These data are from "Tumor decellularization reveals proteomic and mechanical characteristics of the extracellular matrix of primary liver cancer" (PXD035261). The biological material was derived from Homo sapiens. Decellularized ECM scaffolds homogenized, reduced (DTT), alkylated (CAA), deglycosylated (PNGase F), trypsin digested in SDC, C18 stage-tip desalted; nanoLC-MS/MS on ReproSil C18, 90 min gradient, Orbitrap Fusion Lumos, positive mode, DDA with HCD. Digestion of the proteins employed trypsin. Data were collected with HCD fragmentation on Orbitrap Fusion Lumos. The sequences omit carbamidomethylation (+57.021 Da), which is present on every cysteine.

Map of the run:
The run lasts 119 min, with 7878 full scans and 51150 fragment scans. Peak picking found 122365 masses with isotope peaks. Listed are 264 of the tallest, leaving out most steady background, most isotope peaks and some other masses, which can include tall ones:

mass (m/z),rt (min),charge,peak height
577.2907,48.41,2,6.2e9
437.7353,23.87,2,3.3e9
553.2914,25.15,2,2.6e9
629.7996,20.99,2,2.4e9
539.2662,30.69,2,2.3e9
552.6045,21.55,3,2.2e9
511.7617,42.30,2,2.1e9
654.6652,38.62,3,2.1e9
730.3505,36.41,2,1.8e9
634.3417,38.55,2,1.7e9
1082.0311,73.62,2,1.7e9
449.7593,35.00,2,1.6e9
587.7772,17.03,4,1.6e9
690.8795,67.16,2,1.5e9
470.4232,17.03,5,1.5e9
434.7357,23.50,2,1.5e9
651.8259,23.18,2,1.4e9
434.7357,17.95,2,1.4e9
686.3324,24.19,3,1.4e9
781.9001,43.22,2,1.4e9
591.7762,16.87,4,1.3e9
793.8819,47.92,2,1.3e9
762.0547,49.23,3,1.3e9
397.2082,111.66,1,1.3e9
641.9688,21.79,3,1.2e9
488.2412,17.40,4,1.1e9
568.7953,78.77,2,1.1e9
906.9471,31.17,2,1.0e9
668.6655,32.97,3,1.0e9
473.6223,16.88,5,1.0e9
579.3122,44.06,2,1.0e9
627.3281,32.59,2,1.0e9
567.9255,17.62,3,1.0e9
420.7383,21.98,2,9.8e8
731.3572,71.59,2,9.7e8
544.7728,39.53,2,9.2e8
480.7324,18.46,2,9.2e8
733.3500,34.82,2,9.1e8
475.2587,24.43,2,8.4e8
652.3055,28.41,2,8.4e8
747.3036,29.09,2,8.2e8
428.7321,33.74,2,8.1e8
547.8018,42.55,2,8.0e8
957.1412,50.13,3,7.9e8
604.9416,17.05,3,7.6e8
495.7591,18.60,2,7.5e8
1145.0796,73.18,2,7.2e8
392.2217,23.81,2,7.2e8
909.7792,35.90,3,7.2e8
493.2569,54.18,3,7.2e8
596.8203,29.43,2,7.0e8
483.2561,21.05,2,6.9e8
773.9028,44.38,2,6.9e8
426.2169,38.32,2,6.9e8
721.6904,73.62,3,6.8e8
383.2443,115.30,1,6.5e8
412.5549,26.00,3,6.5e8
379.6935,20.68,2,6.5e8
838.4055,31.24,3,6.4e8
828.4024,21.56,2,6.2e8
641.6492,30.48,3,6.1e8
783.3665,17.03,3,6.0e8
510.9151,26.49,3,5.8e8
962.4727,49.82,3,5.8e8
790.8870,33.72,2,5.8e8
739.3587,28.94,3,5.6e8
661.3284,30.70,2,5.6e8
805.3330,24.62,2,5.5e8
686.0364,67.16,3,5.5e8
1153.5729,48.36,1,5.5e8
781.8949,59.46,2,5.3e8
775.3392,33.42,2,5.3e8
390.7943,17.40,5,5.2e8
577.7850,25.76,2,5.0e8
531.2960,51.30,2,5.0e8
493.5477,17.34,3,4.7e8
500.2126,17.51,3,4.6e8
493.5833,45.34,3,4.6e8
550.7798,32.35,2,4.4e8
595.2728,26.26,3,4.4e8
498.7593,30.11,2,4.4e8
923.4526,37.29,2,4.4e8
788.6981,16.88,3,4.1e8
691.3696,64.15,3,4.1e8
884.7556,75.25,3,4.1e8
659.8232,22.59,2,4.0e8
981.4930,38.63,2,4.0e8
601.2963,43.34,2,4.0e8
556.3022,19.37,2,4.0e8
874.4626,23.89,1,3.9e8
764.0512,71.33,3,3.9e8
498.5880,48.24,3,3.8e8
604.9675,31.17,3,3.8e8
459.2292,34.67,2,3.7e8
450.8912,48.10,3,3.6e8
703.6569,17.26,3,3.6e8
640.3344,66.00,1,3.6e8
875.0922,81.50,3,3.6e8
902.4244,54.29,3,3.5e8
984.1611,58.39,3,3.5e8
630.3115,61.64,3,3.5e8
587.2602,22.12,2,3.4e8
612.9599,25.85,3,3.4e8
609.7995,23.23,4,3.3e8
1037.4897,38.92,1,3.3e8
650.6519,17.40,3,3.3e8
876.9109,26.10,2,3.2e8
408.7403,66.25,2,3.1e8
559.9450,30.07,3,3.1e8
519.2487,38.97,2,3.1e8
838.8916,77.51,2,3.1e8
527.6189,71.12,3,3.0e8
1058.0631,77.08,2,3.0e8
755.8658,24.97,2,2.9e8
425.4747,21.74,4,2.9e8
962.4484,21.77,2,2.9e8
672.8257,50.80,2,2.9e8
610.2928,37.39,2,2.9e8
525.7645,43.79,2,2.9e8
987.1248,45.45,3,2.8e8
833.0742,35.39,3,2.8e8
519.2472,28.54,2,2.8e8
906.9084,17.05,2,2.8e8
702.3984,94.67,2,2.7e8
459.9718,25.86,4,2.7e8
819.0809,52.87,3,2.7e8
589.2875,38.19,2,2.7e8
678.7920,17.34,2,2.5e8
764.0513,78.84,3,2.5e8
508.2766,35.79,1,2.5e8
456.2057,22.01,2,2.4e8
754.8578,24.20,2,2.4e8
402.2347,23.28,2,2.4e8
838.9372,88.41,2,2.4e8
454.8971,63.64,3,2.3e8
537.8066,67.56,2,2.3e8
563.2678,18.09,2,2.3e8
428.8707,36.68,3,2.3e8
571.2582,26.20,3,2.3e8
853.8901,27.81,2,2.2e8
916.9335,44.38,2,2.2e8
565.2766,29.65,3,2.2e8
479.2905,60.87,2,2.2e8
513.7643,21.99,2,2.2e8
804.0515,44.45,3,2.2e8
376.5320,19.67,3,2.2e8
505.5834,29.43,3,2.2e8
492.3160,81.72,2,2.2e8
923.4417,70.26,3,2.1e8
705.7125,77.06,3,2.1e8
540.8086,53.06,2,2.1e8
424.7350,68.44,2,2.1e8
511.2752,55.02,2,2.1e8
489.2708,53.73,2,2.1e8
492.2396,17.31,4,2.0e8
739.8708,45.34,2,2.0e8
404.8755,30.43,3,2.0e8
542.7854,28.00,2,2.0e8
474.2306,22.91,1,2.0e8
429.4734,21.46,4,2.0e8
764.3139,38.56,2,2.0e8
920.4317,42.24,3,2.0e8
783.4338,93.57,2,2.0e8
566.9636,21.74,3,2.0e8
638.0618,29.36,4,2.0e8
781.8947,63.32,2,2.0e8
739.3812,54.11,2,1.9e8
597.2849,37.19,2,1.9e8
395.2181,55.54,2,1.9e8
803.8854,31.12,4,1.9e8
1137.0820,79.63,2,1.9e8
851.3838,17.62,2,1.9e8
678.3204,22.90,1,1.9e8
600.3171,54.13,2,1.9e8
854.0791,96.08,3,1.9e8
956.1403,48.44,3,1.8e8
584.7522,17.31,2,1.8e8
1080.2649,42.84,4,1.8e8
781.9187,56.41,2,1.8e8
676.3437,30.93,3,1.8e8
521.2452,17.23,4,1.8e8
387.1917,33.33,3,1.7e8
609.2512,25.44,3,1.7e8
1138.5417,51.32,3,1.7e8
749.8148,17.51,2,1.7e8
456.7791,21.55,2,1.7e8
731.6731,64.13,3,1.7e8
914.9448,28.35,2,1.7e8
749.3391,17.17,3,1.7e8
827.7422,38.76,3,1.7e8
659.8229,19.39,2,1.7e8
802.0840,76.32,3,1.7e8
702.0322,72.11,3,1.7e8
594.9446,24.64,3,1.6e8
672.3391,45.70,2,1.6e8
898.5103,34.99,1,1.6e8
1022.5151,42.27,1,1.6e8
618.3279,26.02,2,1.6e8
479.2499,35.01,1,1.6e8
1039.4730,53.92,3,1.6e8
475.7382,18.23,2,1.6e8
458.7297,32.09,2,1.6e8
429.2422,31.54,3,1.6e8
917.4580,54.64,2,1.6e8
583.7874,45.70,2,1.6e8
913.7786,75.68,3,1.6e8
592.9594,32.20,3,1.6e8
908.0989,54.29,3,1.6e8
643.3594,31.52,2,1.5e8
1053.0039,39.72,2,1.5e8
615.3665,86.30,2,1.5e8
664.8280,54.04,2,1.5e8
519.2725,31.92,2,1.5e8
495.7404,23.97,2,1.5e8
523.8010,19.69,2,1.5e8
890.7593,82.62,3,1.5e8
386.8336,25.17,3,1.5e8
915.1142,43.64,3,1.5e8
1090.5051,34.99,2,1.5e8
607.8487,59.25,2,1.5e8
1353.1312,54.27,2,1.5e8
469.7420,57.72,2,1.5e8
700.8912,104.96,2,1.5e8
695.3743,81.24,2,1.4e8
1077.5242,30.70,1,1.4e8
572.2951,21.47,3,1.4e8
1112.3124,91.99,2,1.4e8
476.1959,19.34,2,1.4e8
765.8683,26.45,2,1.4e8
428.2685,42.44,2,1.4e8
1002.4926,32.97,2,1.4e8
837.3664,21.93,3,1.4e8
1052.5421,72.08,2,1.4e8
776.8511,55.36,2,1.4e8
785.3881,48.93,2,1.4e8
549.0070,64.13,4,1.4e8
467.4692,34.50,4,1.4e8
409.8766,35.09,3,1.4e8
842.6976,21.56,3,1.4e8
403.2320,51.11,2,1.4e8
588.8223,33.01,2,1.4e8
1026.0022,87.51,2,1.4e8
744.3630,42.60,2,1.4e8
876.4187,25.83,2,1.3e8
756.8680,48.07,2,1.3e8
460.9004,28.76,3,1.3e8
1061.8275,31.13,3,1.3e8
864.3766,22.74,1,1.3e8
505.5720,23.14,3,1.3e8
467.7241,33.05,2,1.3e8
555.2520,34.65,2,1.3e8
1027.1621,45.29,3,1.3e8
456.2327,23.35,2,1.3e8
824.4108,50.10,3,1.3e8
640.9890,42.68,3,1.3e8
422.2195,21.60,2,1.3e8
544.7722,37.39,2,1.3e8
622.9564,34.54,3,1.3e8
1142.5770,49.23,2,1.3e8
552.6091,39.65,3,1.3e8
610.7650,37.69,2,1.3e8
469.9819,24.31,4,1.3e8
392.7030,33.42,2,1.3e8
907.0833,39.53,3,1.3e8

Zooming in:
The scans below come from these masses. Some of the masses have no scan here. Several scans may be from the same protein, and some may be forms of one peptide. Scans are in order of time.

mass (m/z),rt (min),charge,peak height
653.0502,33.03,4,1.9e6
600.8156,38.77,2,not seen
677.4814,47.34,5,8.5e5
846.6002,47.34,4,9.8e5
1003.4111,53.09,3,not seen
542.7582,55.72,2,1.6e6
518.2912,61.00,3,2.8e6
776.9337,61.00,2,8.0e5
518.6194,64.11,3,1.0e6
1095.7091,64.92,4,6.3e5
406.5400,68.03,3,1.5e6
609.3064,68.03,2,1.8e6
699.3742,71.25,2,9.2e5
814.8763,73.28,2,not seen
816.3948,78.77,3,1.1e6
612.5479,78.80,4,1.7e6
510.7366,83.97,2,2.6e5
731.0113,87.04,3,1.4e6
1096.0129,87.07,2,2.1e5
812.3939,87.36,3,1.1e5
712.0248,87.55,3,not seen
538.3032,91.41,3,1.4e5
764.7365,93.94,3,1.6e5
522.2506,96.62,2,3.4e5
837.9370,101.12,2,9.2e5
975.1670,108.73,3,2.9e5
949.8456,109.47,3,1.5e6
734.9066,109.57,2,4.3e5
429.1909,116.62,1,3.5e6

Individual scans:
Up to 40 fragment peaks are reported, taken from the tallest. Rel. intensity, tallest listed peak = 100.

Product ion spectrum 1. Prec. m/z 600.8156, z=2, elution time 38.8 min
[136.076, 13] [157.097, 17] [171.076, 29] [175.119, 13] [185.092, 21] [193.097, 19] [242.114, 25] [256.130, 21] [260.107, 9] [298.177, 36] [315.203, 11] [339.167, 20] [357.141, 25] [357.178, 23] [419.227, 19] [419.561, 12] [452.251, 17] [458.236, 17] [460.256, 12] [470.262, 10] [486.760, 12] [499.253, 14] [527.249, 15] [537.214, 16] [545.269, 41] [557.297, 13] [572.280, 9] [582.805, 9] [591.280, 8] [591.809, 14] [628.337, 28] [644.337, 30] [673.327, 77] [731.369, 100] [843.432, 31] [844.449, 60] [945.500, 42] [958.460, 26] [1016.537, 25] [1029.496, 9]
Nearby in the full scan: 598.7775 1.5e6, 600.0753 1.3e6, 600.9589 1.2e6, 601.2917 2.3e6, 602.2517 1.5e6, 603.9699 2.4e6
Matched peaks: 175.119 (y1 +R), 458.236 (y4 +PGE), 545.269 (y5 +S), 644.337 (y6 +V), 731.369 (y7 +S), 844.449 (y8 +L), 945.500 (y9 +T), 1016.537 (y10 +A), 185.092 (b2 +SP), 256.130 (b3 +A), 357.178 (b4 +T), 470.262 (b5 +L), 557.297 (b6 +S), 339.167 (b4-18), 452.251 (b5-18), 157.097 (a2), 591.809 (prec-18^2), 242.114 (internal SPG)
Peptide matches: {"SPATLSVSPGER": "secure"}

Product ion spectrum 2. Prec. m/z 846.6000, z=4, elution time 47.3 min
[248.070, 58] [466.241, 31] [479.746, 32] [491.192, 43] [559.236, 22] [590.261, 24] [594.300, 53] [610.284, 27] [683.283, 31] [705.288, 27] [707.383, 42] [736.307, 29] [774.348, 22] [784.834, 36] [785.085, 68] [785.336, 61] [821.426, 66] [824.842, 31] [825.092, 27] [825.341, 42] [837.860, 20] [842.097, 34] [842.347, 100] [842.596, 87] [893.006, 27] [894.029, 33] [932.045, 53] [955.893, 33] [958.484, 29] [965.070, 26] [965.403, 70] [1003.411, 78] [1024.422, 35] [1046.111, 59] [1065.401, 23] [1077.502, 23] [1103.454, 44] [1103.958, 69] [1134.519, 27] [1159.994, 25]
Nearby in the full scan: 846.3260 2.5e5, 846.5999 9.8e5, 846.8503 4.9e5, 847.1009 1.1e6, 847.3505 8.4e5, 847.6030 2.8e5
Matched peaks: 466.241 (y4), 594.300 (y5 +Q), 707.383 (y6 +I), 821.426 (y7 +N), 958.484 (y8 +H), 479.746 (y8^2), 610.284 (y10^2 +TC), 955.893 (y16^2), 1024.422 (y17^2 +H), 683.283 (y17^3), 1103.454 (y19^2 +GT), 1159.994 (y20^2 +L), 932.045 (y24^3), 965.070 (y25^3 +V), 1003.411 (y26^3 +D), 1046.111 (y27^3 +K), 784.834 (y27^4), 824.842 (y28^4 +C), 248.070 (b2 +SC), 491.192 (b4 +KD), 590.261 (b5 +V), 705.288 (b6 +D), 1065.401 (b9 +ECA), 893.006 (b23^3), 842.097 (prec-18^4), 842.347 (prec-17^4), 785.085 (y27^4+i), 785.336 (y27^4+2i), 825.092 (y28^4+i), 825.341 (y28^4+2i), 842.596 (prec-17^4+i), 965.403 (y25^3+i), 1103.958 (y19^2+i)
Peptide matches: {"SCKDVDECALGTHN[Deamidated]CSEAETCHNIQGSFR": "probable"}

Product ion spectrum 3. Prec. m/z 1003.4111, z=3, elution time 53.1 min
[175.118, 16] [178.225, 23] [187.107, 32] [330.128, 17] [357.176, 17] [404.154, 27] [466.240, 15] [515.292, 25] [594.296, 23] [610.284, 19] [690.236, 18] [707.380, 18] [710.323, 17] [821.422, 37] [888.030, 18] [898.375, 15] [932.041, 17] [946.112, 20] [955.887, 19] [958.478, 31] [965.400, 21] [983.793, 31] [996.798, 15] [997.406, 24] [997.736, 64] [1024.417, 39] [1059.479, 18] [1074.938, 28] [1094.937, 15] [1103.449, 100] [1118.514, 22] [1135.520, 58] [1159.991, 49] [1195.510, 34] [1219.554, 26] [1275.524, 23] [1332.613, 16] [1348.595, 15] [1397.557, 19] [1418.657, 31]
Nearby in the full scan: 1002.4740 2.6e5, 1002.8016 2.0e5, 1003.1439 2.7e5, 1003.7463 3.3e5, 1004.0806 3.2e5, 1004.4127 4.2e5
Compared with scan 2, this peptide measures about 375.16 Da lighter. The peaks in common include that scan's y7, y8, y10^2, y16^2, y17^2, y19^2, y20^2 and y24^3. Shifted by that mass: scan 2's b6 to 330.128 (b3 here), b9 to 690.236 (b6 here).
Matched peaks: 175.118 (y1 +R), 466.240 (y4 +GSF), 594.296 (y5 +Q), 707.380 (y6 +I), 821.422 (y7 +N), 958.478 (y8 +H), 1118.514 (y9 +C), 1219.554 (y10 +T), 610.284 (y10^2), 1348.595 (y11 +E), 710.323 (y12^2 +A), 898.375 (y15^2 +CSE), 955.887 (y16^2 +N[Deamidated]), 1024.417 (y17^2 +H), 1074.938 (y18^2 +T), 1103.449 (y19^2 +G), 1159.991 (y20^2 +L), 1195.510 (y21^2 +A), 1275.524 (y22^2 +C), 1397.557 (y24^2 +DE), 932.041 (y24^3), 330.128 (b3 +DVD), 690.236 (b6 +ECA), 1094.937 (y19-17^2), 187.107 (a2), 997.406 (prec-18^3), 997.736 (prec-17^3)
Peptide matches: {"DVDECALGTHN[Deamidated]CSEAETCHNIQGSFR": "secure"}

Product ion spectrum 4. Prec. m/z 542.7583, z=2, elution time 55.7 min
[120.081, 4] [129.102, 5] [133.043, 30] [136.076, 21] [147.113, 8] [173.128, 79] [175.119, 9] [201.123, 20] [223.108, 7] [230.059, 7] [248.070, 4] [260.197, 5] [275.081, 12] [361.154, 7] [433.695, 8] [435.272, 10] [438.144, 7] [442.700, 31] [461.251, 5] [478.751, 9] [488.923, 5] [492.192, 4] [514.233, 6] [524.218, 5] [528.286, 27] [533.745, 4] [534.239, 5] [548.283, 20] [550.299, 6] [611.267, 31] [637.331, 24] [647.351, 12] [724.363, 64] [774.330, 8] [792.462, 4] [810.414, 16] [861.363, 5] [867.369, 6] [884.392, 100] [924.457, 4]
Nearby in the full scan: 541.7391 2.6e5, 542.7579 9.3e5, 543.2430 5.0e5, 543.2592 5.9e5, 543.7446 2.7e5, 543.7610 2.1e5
Matched peaks: 175.119 (y1 +R), 435.272 (y3 +FI), 550.299 (y4 +D), 637.331 (y5 +S), 724.363 (y6 +S), 884.392 (y7 +C), 442.700 (y7^2), 201.123 (b2 +SL), 361.154 (b3 +C), 867.369 (y7-17), 433.695 (y7-18^2), 173.128 (a2), 230.059 (internal CS-18), 248.070 (internal CS), 120.081 (imm. F), 133.043 (imm. C(cam))
Peptide matches: {"SLCSSDFIR": "secure"}

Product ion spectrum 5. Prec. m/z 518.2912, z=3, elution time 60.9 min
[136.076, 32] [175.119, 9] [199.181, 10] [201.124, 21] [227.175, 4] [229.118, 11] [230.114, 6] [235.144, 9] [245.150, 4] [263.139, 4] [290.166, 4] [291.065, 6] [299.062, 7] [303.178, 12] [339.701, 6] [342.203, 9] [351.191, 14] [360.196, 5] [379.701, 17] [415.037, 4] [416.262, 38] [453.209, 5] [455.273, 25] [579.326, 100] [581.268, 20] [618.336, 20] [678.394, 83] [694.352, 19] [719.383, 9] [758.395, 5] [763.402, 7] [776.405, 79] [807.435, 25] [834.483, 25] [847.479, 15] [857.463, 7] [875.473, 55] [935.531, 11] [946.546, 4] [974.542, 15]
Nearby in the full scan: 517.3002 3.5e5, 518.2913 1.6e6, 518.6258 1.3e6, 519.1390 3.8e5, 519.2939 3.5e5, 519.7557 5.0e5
Matched peaks: 175.119 (y1 +R), 303.178 (y2 +Q), 416.262 (y3 +L), 579.326 (y4 +Y), 290.166 (y4^2), 678.394 (y5 +V), 339.701 (y5^2), 834.483 (y7 +GV), 935.531 (y8 +T), 455.273 (b4), 618.336 (b5 +Y), 719.383 (b6 +T), 360.196 (b6^2), 776.405 (b7 +G), 875.473 (b8 +V), 974.542 (b9 +V), 351.191 (b6-18^2), 758.395 (b7-18), 379.701 (b7-18^2), 857.463 (b8-18), 847.479 (a8), 946.546 (a9), 235.144 (internal VY-28), 263.139 (internal VY), 136.076 (imm. Y)
Peptide matches: {"RLNAYTGVVYLQR": "secure"}

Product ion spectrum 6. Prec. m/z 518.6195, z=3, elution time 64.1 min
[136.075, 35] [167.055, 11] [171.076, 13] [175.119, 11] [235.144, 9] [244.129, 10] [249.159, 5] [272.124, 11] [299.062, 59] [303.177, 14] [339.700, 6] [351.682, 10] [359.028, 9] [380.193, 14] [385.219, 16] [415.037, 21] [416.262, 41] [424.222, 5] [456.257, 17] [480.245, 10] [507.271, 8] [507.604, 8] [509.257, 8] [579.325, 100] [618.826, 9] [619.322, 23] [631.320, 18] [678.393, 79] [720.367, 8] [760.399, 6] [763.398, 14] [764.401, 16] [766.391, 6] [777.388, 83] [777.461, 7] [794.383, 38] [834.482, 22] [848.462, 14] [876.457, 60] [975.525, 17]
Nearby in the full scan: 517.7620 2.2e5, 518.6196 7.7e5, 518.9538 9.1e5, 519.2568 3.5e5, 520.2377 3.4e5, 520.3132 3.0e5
Relative to scan 5, this peptide measures about 0.98 Da heavier. Shared peaks include scan 5's y1, y2, y3, y4, y5, y5^2 and y7. Moved by the same mass: scan 5's b4 to 456.257, b5 to 619.322, b6 to 720.367, b7 to 777.388, b8 to 876.457.
Matched peaks: 175.119 (y1 +R), 303.177 (y2 +Q), 416.262 (y3 +L), 579.325 (y4 +Y), 678.393 (y5 +V), 339.700 (y5^2), 777.461 (y6 +V), 834.482 (y7 +G), 385.219 (b3 +RLN[Deamidated]), 456.257 (b4 +A), 619.322 (b5 +Y), 720.367 (b6 +T), 777.388 (b7 +G), 876.457 (b8 +V), 975.525 (b9 +V), 351.682 (b6-18^2), 380.193 (b7-18^2), 848.462 (a8), 136.075 (imm. Y)
Peptide matches: {"RLN[Deamidated]AYTGVVYLQR": "secure"}

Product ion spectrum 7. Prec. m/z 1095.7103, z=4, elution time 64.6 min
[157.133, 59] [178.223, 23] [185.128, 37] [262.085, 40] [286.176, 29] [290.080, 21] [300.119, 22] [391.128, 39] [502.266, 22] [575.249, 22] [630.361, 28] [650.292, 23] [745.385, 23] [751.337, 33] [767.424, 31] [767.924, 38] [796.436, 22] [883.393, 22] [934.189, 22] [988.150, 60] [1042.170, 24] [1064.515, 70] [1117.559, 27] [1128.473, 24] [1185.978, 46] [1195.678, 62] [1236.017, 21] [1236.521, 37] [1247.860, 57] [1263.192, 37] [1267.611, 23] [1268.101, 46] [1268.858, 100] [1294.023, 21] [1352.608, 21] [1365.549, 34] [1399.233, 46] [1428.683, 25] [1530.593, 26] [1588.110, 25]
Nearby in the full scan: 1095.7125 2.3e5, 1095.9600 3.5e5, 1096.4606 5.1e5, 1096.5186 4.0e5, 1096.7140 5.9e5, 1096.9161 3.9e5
Matched peaks: 650.292 (y5), 1064.515 (y9), 1352.608 (y11 +CQ), 1128.473 (y19^2), 1185.978 (y20^2 +D), 1530.593 (y26^2), 1588.110 (y27^2 +D), 1268.858 (y33^3), 185.128 (b2 +AL), 286.176 (b3 +T), 575.249 (b5 +CE), 157.133 (a2), 391.128 (internal TCE), 502.266 (internal PGYAL), 630.361 (internal PGYALK)
Peptide matches: {"ALTCEPGYALKDGECEDVDECAM[Oxidation]GTHTCQPGFLCQNTK isolated at M+1": "probable"}

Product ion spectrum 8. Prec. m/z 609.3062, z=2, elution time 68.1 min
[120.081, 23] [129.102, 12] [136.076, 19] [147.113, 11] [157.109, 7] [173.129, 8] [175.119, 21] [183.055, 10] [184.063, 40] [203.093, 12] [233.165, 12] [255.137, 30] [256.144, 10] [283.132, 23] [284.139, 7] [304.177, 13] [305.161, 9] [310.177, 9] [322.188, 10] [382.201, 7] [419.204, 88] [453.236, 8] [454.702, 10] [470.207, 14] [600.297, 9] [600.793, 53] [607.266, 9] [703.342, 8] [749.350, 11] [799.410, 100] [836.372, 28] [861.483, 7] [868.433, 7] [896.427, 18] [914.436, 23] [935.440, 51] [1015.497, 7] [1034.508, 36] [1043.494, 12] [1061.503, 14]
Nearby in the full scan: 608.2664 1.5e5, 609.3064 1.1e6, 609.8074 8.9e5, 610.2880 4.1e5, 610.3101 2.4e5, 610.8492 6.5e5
Matched peaks: 175.119 (y1 +R), 322.188 (y2 +F), 799.410 (y7), 914.436 (y8 +N[Deamidated]), 1061.503 (y9 +F), 304.177 (b2 +RF), 419.204 (b3 +N[Deamidated]), 896.427 (b8), 1043.494 (b9 +F), 157.109 (y1-18), 305.161 (y2-17), 868.433 (a8), 1015.497 (a9), 600.297 (prec-18^2), 600.793 (prec-17^2), 120.081 (imm. F)
Peptide matches: {"RFN[Deamidated]GSVSFFR": "secure"}

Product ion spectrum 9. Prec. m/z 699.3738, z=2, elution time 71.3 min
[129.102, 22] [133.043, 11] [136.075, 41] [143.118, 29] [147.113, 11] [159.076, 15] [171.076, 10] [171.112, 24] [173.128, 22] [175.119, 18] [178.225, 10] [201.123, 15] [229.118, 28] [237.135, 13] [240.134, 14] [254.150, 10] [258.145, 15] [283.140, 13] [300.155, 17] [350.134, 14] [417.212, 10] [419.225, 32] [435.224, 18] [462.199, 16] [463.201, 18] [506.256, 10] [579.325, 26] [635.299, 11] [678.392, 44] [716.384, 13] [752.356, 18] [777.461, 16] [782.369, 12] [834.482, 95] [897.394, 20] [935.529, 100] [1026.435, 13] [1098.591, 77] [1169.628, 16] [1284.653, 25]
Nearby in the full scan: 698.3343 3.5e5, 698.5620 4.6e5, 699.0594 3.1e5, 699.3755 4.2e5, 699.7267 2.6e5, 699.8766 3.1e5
Compared with scan 6, the neutral mass is about 156.10 Da lighter. Shared peaks include scan 6's y1, y4, y5, y6 and y7. Moved by the same mass: scan 6's b3 to 229.118 (b2 here), b4 to 300.155 (b3 here).
Matched peaks: 175.119 (y1 +R), 579.325 (y4 +YLQ), 678.392 (y5 +V), 777.461 (y6 +V), 834.482 (y7 +G), 935.529 (y8 +T), 1098.591 (y9 +Y), 1169.628 (y10 +A), 1284.653 (y11 +N[Deamidated]), 229.118 (b2 +LN[Deamidated]), 300.155 (b3 +A), 201.123 (a2), 159.076 (internal TG), 240.134 (internal TGV-18), 258.145 (internal TGV), 350.134 (internal N[Deamidated]AY), 419.225 (internal GVVY), 136.075 (imm. Y)
Peptide matches: {"LN[Deamidated]AYTGVVYLQR": "secure"}

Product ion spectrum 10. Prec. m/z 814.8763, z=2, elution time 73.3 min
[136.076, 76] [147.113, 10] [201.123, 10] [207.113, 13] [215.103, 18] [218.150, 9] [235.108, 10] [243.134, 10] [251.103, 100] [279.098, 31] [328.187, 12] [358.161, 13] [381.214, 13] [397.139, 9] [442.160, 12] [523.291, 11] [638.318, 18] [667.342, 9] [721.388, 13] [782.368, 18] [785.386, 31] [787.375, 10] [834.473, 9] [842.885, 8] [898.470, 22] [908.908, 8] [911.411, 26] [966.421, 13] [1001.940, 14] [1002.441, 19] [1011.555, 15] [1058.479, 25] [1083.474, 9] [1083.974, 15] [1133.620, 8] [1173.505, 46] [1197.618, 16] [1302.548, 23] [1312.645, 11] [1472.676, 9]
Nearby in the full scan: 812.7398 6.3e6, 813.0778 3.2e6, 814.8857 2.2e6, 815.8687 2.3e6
Matched peaks: 147.113 (y1 +K), 218.150 (y2 +A), 381.214 (y3 +Y), 667.342 (y6 +NTA), 215.103 (b2 +VD), 328.187 (b3 +L), 201.123 (y2-17), 358.161 (internal DLE), 136.076 (imm. Y)
Peptide matches: {"VDLEDFENNTAYAK": "probable"}

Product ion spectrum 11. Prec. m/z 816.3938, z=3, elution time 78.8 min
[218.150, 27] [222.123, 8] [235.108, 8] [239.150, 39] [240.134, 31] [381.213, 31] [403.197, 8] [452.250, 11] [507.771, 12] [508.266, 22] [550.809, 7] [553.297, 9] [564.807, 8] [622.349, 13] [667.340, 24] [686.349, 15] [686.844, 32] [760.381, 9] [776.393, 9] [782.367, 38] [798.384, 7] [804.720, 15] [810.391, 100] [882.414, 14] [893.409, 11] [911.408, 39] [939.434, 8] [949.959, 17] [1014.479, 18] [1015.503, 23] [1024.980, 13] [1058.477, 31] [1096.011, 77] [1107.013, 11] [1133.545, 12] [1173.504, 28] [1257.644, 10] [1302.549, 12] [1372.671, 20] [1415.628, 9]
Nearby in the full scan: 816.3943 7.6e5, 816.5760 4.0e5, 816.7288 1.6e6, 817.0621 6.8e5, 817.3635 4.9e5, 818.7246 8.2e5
Relative to scan 10, this peptide measures about 818.42 Da heavier. Recurring here: scan 10's y2, y3 and y6.
Matched peaks: 218.150 (y2 +AK), 381.213 (y3 +Y), 452.250 (y4 +A), 553.297 (y5 +T), 667.340 (y6 +N), 782.367 (y7 +N[Deamidated]), 911.408 (y8 +E), 1058.477 (y9 +F), 1173.504 (y10 +D), 1302.549 (y11 +E), 1415.628 (y12 +L), 893.409 (y15^2 +RVD), 949.959 (y16^2 +L), 1014.479 (y17^2 +E), 1096.011 (y18^2 +Y), 239.150 (b2-18), 240.134 (b2-17), 403.197 (b3-17), 507.771 (b8-18^2), 508.266 (b8-17^2), 564.807 (b9-17^2), 1257.644 (b10-17), 1372.671 (b11-17), 686.349 (b11-18^2), 686.844 (b11-17^2), 760.381 (b12-17^2), 882.414 (b14-17^2), 939.434 (b15-17^2), 1024.980 (b17-18^2), 1107.013 (b18-17^2), 810.391 (prec-18^3), 235.108 (internal AY)
Peptide matches: {"QKYELRVDLEDFEN[Deamidated]NTAYAK": "probable", "QKYELRVDLEDFENN[Deamidated]TAYAK": "outside chance"}
Same sequence; the site is what is uncertain.

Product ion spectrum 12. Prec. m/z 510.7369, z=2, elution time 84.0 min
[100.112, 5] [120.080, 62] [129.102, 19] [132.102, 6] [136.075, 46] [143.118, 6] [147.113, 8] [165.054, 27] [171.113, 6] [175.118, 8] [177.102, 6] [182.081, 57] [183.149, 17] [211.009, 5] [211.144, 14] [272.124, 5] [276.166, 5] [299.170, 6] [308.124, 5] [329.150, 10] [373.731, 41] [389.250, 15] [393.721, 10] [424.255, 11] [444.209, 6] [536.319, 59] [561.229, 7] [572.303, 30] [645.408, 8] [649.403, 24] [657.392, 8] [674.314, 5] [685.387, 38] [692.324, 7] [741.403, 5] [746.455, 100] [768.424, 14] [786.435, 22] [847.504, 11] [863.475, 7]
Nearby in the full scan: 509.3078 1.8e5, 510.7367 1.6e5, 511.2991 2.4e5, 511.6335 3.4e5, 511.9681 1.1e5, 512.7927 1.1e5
Matched peaks: 182.081 (y1 +Y), 329.150 (y2 +F), 272.124 (b3 +EAA), 692.324 (b7), 674.314 (b7-18), 308.124 (internal SYG), 120.080 (imm. F), 136.075 (imm. Y)
Peptide matches: {"EAALSYGFY": "uncertain"}

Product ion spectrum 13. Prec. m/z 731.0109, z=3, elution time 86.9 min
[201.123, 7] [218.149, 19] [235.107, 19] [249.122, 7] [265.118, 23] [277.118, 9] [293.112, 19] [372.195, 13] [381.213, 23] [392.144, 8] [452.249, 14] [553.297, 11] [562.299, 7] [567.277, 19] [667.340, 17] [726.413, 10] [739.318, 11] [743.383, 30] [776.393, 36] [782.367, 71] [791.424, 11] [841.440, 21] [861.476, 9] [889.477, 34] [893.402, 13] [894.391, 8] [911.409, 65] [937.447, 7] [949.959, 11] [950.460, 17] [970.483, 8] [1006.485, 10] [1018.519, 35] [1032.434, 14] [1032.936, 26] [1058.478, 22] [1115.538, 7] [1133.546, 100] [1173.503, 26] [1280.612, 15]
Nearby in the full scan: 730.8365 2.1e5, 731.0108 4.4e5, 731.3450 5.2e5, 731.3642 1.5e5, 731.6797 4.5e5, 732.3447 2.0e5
Against scan 11, this peptide measures about 256.15 Da lighter. The peaks in common include scan 11's y4, y5, y6, y7, y8, y9, y10 and y16^2.
Matched peaks: 218.149 (y2 +AK), 381.213 (y3 +Y), 452.249 (y4 +A), 553.297 (y5 +T), 667.340 (y6 +N), 782.367 (y7 +N[Deamidated]), 911.409 (y8 +E), 1058.478 (y9 +F), 1173.503 (y10 +D), 949.959 (y16^2), 293.112 (b2 +YE), 562.299 (b4 +LR), 776.393 (b6 +VD), 889.477 (b7 +L), 1018.519 (b8 +E), 1133.546 (b9 +D), 567.277 (b9^2), 1280.612 (b10 +F), 201.123 (y2-17), 894.391 (y8-17), 1115.538 (b9-18), 265.118 (a2), 861.476 (a7), 235.107 (internal AY), 249.122 (internal FE-28), 277.118 (internal FE), 392.144 (internal EDF), 950.460 (y16^2+i)
Peptide matches: {"YELRVDLEDFEN[Deamidated]NTAYAK": "probable", "YELRVDLEDFENN[Deamidated]TAYAK": "outside chance"}
Same sequence; the site is what is uncertain.

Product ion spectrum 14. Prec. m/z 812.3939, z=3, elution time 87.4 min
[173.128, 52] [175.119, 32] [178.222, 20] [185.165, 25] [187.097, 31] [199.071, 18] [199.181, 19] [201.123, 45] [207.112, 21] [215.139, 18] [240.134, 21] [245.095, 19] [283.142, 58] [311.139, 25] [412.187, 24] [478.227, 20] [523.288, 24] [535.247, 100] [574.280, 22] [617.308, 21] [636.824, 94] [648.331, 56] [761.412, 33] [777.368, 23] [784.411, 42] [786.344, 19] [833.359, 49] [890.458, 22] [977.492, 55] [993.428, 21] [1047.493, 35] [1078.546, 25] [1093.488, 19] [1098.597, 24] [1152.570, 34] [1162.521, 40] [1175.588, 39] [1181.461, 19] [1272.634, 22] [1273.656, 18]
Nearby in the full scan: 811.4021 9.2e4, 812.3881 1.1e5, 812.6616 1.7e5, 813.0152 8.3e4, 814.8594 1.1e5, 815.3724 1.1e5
Matched peaks: 175.119 (y1 +R), 478.227 (y4 +TSD), 535.247 (y5 +G), 648.331 (y6 +L), 761.412 (y7 +L), 890.458 (y8 +E), 977.492 (y9 +S), 1078.546 (y10 +T), 1175.588 (y11 +P), 1272.634 (y12 +P), 636.824 (y12^2), 311.139 (b2 +FY), 412.187 (b3 +T), 1162.521 (b9), 283.142 (a2)
Peptide matches: {"FYTFLKN[Deamidated]SCPPTSELLGTSDR isolated at M+1": "probable"}

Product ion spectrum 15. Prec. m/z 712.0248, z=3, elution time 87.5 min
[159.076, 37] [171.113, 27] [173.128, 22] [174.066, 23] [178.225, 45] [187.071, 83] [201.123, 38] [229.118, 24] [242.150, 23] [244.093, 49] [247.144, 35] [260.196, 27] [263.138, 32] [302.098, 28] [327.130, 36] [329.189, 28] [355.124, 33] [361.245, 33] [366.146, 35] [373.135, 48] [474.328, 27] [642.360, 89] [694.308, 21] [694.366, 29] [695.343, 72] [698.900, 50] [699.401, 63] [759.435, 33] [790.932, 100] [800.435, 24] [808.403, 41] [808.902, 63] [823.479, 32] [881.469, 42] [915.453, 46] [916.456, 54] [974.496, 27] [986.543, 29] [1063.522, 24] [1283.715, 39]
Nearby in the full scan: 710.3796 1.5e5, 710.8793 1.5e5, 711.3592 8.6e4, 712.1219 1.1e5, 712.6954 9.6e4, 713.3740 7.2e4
Matched peaks: 260.196 (y2 +LK), 361.245 (y3 +T), 474.328 (y4 +L), 1283.715 (y11), 642.360 (y11^2), 698.900 (y12^2 +L), 881.469 (y14^2 +YW[Oxidation]), 974.496 (y16^2 +GE), 187.071 (b2 +AD), 244.093 (b3 +G), 373.135 (b4 +E), 790.932 (y13-18^2), 355.124 (b4-18), 159.076 (a2), 171.113 (internal LG), 242.150 (internal LQ), 302.098 (internal DGE), 366.146 (internal YW[Oxidation]), 699.401 (y12^2+i)
Peptide matches: {"ADGEYW[Oxidation]LGLQNM[Oxidation]HLLTLK": "uncertain"}

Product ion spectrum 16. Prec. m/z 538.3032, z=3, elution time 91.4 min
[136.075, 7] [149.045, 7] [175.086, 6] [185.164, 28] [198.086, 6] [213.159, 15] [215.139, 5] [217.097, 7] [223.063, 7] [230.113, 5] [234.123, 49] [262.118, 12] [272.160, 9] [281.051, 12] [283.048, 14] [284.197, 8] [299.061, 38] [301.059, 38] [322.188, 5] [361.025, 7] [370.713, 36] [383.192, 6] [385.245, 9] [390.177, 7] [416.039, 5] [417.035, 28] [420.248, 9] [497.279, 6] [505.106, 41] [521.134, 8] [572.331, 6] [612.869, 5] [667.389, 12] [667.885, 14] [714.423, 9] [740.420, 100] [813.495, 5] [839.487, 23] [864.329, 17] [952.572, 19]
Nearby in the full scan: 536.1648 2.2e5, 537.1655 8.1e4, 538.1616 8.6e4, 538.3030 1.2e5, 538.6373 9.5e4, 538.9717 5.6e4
Matched peaks: 322.188 (y2 +FR), 572.331 (y4 +HI), 740.420 (y6 +PA), 370.713 (y6^2), 839.487 (y7 +V), 420.248 (y7^2), 952.572 (y8 +L), 262.118 (b2 +NF), 390.177 (b3 +Q), 667.389 (y12-18^2), 667.885 (y12-17^2), 234.123 (a2), 185.164 (internal LV-28), 213.159 (internal LV), 230.113 (internal QT), 272.160 (internal TGL), 284.197 (internal GLL), 385.245 (internal TGLL)
Peptide matches: {"NFQTGLLVPAHIFR": "secure"}

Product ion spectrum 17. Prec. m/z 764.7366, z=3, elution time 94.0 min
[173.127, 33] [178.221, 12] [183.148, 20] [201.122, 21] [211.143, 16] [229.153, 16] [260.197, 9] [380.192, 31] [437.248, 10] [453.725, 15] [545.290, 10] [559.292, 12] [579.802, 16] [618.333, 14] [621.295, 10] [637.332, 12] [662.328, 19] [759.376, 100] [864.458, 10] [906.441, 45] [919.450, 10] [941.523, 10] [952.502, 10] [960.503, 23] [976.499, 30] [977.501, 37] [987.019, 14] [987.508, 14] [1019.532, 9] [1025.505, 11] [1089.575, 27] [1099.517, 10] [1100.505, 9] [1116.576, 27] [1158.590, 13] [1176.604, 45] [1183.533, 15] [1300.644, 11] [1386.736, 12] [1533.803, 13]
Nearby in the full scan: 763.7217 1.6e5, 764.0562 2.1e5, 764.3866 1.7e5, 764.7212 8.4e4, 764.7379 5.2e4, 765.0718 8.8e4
Matched peaks: 662.328 (y7), 759.376 (y8 +P), 380.192 (y8^2), 906.441 (y9 +F), 453.725 (y9^2), 1019.532 (y10 +I), 1116.576 (y11 +P), 987.019 (y20^2), 618.333 (b6), 976.499 (b10), 1089.575 (b11 +L), 545.290 (b11^2), 1176.604 (b12 +S), 637.332 (b13^2 +P), 1386.736 (b14 +I), 1533.803 (b15 +F), 1158.590 (b12-18), 579.802 (b12-18^2), 173.127 (internal LS-28), 183.148 (internal PI-28), 201.122 (internal LS), 211.143 (internal PI), 977.501 (b10+i)
Peptide matches: {"YGVAARPGFGLSPIFPGGACLGK": "probable"}

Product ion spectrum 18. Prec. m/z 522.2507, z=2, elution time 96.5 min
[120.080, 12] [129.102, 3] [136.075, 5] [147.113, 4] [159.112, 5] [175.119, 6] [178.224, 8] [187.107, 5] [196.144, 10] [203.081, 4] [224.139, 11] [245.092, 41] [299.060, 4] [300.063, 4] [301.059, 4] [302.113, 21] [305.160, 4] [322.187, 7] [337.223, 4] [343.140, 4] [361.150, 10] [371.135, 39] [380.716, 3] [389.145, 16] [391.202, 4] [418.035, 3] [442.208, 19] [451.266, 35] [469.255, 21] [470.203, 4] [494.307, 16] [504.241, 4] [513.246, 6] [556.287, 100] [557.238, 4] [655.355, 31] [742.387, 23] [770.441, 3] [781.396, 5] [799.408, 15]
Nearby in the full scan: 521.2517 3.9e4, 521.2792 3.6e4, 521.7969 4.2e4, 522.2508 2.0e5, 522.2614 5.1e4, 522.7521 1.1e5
Relative to scan 8, the neutral mass is about 174.11 Da lighter. The peaks in common include that scan's y1, y2 and y7. Moved by the same mass: that scan's b3 to 245.092 (b2 here).
Matched peaks: 175.119 (y1 +R), 322.187 (y2 +F), 469.255 (y3 +F), 556.287 (y4 +S), 655.355 (y5 +V), 742.387 (y6 +S), 799.408 (y7 +G), 245.092 (b2 +FN[Ammonia-loss]), 302.113 (b3 +G), 389.145 (b4 +S), 305.160 (y2-17), 781.396 (y7-18), 391.202 (y7-18^2), 371.135 (b4-18), 470.203 (b5-18), 557.238 (b6-18), 361.150 (a4), 513.246 (prec-18^2), 159.112 (internal SV-28), 187.107 (internal SV), 120.080 (imm. F)
Peptide matches: {"FN[Ammonia-loss]GSVSFFR": "favoured"}

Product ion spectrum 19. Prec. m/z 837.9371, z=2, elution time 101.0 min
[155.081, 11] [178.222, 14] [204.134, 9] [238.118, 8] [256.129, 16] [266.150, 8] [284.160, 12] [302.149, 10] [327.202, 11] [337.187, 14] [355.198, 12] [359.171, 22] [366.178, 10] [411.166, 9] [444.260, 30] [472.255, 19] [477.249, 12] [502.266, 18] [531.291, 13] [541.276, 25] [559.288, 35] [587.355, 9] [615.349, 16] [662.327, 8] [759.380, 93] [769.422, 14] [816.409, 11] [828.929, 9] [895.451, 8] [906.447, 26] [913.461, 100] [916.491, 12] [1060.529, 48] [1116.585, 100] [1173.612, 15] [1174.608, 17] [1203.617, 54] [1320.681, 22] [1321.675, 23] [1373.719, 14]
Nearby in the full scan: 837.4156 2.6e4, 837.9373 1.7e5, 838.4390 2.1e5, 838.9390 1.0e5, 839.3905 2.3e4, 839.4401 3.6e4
Relative to scan 17, this peptide measures about 617.33 Da lighter. The peaks in common include that scan's y7, y8, y9 and y11. Shifted by that mass: that scan's b10 to 359.171 (b4 here), b11 to 472.255 (b5 here), b12 to 559.288 (b6 here), b14 to 769.422 (b8 here), b15 to 916.491 (b9 here).
Matched peaks: 204.134 (y2 +GK), 477.249 (y4 +CL), 662.327 (y7 +GGA), 759.380 (y8 +P), 906.447 (y9 +F), 1116.585 (y11 +PI), 1203.617 (y12 +S), 1373.719 (y14 +GL), 155.081 (b2 +PG), 302.149 (b3 +F), 359.171 (b4 +G), 472.255 (b5 +L), 559.288 (b6 +S), 769.422 (b8 +PI), 916.491 (b9 +F), 541.276 (b6-18), 444.260 (a5), 531.291 (a6), 828.929 (prec-18^2), 355.198 (internal GLSP)
Peptide matches: {"PGFGLSPIFPGGACLGK": "secure"}

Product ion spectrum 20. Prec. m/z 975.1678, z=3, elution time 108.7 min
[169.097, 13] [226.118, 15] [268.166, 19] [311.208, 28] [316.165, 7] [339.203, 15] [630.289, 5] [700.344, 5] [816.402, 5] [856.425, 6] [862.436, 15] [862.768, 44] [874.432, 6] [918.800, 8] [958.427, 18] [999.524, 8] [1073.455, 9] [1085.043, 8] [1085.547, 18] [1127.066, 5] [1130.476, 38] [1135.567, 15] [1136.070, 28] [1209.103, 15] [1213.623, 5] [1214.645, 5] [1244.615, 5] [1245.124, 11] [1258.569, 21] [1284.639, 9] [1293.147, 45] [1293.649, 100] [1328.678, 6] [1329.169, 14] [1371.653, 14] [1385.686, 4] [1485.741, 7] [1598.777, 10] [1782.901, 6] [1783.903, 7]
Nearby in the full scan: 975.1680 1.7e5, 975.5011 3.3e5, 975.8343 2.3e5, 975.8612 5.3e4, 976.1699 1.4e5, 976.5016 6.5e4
Matched peaks: 700.344 (y6), 958.427 (y8 +EE), 1073.455 (y9 +N[Deamidated]), 1130.476 (y10 +G), 1258.569 (y11 +K), 1371.653 (y12 +I), 1598.777 (y14 +NI), 1782.901 (y16 +AL), 1085.043 (y20^2), 1135.567 (y21^2 +T), 1209.103 (y22^2 +F), 1244.615 (y23^2 +A), 1293.147 (y24^2 +P), 1328.678 (y25^2 +A), 268.166 (b3 +IGP), 339.203 (b4 +A), 316.165 (y3-17), 1284.639 (y24-17^2), 1213.623 (b24-18^2), 311.208 (a4), 169.097 (internal PA), 226.118 (internal GPA), 1085.547 (y20^2+i), 1136.070 (y21^2+i), 1245.124 (y23^2+i), 1293.649 (y24^2+i), 1329.169 (y25^2+i), 1783.903 (y16+i)
Peptide matches: {"IGPAPAFTGDTIALNIIKGN[Deamidated]EEGYFGTR": "secure"}

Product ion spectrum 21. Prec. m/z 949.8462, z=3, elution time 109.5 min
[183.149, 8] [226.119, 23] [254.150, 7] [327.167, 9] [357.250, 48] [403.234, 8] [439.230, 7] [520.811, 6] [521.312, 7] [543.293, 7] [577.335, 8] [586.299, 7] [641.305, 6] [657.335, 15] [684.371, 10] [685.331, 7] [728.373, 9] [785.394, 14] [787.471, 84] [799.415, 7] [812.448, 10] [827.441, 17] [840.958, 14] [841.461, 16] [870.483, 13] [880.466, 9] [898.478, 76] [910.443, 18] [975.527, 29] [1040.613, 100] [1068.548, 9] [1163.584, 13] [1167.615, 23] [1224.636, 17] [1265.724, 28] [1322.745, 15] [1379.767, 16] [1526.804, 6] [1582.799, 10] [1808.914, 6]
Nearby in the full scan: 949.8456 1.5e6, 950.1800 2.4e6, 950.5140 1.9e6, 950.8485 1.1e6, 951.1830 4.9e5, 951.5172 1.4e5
Matched peaks: 357.250 (y3 +PIK), 577.335 (y5 +GY), 787.471 (y7 +PL), 1040.613 (y10 +PGV), 520.811 (y10^2), 1265.724 (y12 +PQ), 1322.745 (y13 +G), 1379.767 (y14 +G), 812.448 (y16^2 +PF), 840.958 (y17^2 +G), 975.527 (y20^2 +P[Oxidation]GV), 226.119 (b3 +APG), 439.230 (b6 +VGG), 657.335 (b8 +AF), 728.373 (b9 +A), 785.394 (b10 +G), 898.478 (b11 +I), 1068.548 (b13 +P[Oxidation]G), 1167.615 (b14 +V), 1224.636 (b15 +G), 1582.799 (b19), 880.466 (b11-18), 870.483 (a11), 254.150 (internal PGV), 327.167 (internal P[Oxidation]GVG), 521.312 (y10^2+i), 841.461 (y17^2+i)
Peptide matches: {"APGVGGAFAGIP[Oxidation]GVGPFGGPQPGVPLGYPIK": "favoured"}

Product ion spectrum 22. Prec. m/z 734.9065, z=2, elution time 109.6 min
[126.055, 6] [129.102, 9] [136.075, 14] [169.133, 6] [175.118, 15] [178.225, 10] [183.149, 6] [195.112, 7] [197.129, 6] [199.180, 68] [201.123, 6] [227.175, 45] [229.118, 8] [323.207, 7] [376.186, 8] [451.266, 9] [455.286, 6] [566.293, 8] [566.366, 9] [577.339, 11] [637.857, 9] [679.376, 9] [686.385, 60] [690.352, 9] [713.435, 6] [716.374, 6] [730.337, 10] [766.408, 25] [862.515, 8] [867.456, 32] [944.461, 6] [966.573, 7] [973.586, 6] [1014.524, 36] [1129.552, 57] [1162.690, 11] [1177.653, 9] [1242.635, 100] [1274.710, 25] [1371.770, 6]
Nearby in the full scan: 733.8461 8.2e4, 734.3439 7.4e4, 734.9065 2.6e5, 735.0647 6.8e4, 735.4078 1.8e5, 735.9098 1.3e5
Matched peaks: 175.118 (y1 +R), 451.266 (y3 +LY), 566.293 (y4 +D), 679.376 (y5 +L), 766.408 (y6 +S), 867.456 (y7 +T), 1014.524 (y8 +F), 1129.552 (y9 +N[Deamidated]), 1242.635 (y10 +L), 227.175 (b2 +II), 455.286 (b4 +LN[Deamidated]), 199.180 (a2), 201.123 (internal SL), 229.118 (internal LN[Deamidated]), 376.186 (internal LN[Deamidated]F), 136.075 (imm. Y)
Peptide matches: {"IILN[Deamidated]FTSLDLYR": "secure"}

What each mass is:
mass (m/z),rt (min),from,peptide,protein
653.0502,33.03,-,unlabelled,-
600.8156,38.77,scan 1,SPATLSVSPGER,IGKV3D-15 (or a close relative)
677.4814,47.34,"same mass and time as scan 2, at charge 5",SCKDVDECALGTHN[Deamidated]CSEAETCHNIQGSFR,FBLN2
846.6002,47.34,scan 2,SCKDVDECALGTHN[Deamidated]CSEAETCHNIQGSFR,FBLN2
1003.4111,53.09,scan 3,DVDECALGTHN[Deamidated]CSEAETCHNIQGSFR,FBLN2
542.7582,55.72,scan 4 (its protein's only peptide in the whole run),SLCSSDFIR,CD27 (rests on one peptide)
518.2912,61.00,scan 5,RLNAYTGVVYLQR,FBLN2
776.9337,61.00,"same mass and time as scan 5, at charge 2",RLNAYTGVVYLQR,FBLN2
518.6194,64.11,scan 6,RLN[Deamidated]AYTGVVYLQR,FBLN2
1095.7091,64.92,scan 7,ALTCEPGYALKDGECEDVDECAM[Oxidation]GTHTCQPGFLCQNTK isolated at M+1,FBLN2
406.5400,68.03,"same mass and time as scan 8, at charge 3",RFN[Deamidated]GSVSFFR,MFAP4
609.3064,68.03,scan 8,RFN[Deamidated]GSVSFFR,MFAP4
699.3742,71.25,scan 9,LN[Deamidated]AYTGVVYLQR,FBLN2
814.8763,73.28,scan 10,VDLEDFENNTAYAK,MFAP4
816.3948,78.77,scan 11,QKYELRVDLEDFEN[Deamidated]NTAYAK (site uncertain),MFAP4
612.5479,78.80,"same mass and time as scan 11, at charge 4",QKYELRVDLEDFEN[Deamidated]NTAYAK (site uncertain),MFAP4
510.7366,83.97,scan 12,EAALSYGFY (uncertain),"PLA2G2A, if the peptide is right"
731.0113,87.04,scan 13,YELRVDLEDFEN[Deamidated]NTAYAK (site uncertain),MFAP4
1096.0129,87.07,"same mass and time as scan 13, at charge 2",YELRVDLEDFEN[Deamidated]NTAYAK (site uncertain),MFAP4
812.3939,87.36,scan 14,FYTFLKN[Deamidated]SCPPTSELLGTSDR isolated at M+1,GPX3
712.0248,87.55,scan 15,ADGEYW[Oxidation]LGLQNM[Oxidation]HLLTLK (only a guess),"MFAP4, if the peptide is right"
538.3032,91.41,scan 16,NFQTGLLVPAHIFR,FBLN2
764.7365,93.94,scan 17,YGVAARPGFGLSPIFPGGACLGK,a variant or close relative of ELN
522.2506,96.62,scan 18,FN[Ammonia-loss]GSVSFFR (uncertain),"MFAP4, if the peptide is right"
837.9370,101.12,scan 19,PGFGLSPIFPGGACLGK,ELN
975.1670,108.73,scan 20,IGPAPAFTGDTIALNIIKGN[Deamidated]EEGYFGTR,FBLN2
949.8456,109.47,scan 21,APGVGGAFAGIP[Oxidation]GVGPFGGPQPGVPLGYPIK (uncertain),"ELN, if the peptide is right"
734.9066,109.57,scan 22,IILN[Deamidated]FTSLDLYR,BMP1
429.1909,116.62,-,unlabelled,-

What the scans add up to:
- Scans 2, 3, 5, 6, 7, 9, 16 and 20: 7 peptides of Fibulin-2 (FBLN2, P98095). These scans cover residues 748-785, 1022-1050 and 1092-1146 of its 1184 residues.
- Scans 8, 10, 11 and 13: 4 peptides of Microfibril-associated glycoprotein 4 (MFAP4, P55083). These scans cover residues 85-94 and 124-143 of its 255 residues. Scans 15 and 18 may belong here too.
- Scans 17 and 19: 2 peptides of Elastin (ELN, P15502) or of its close relatives. Scan 21 may belong here too.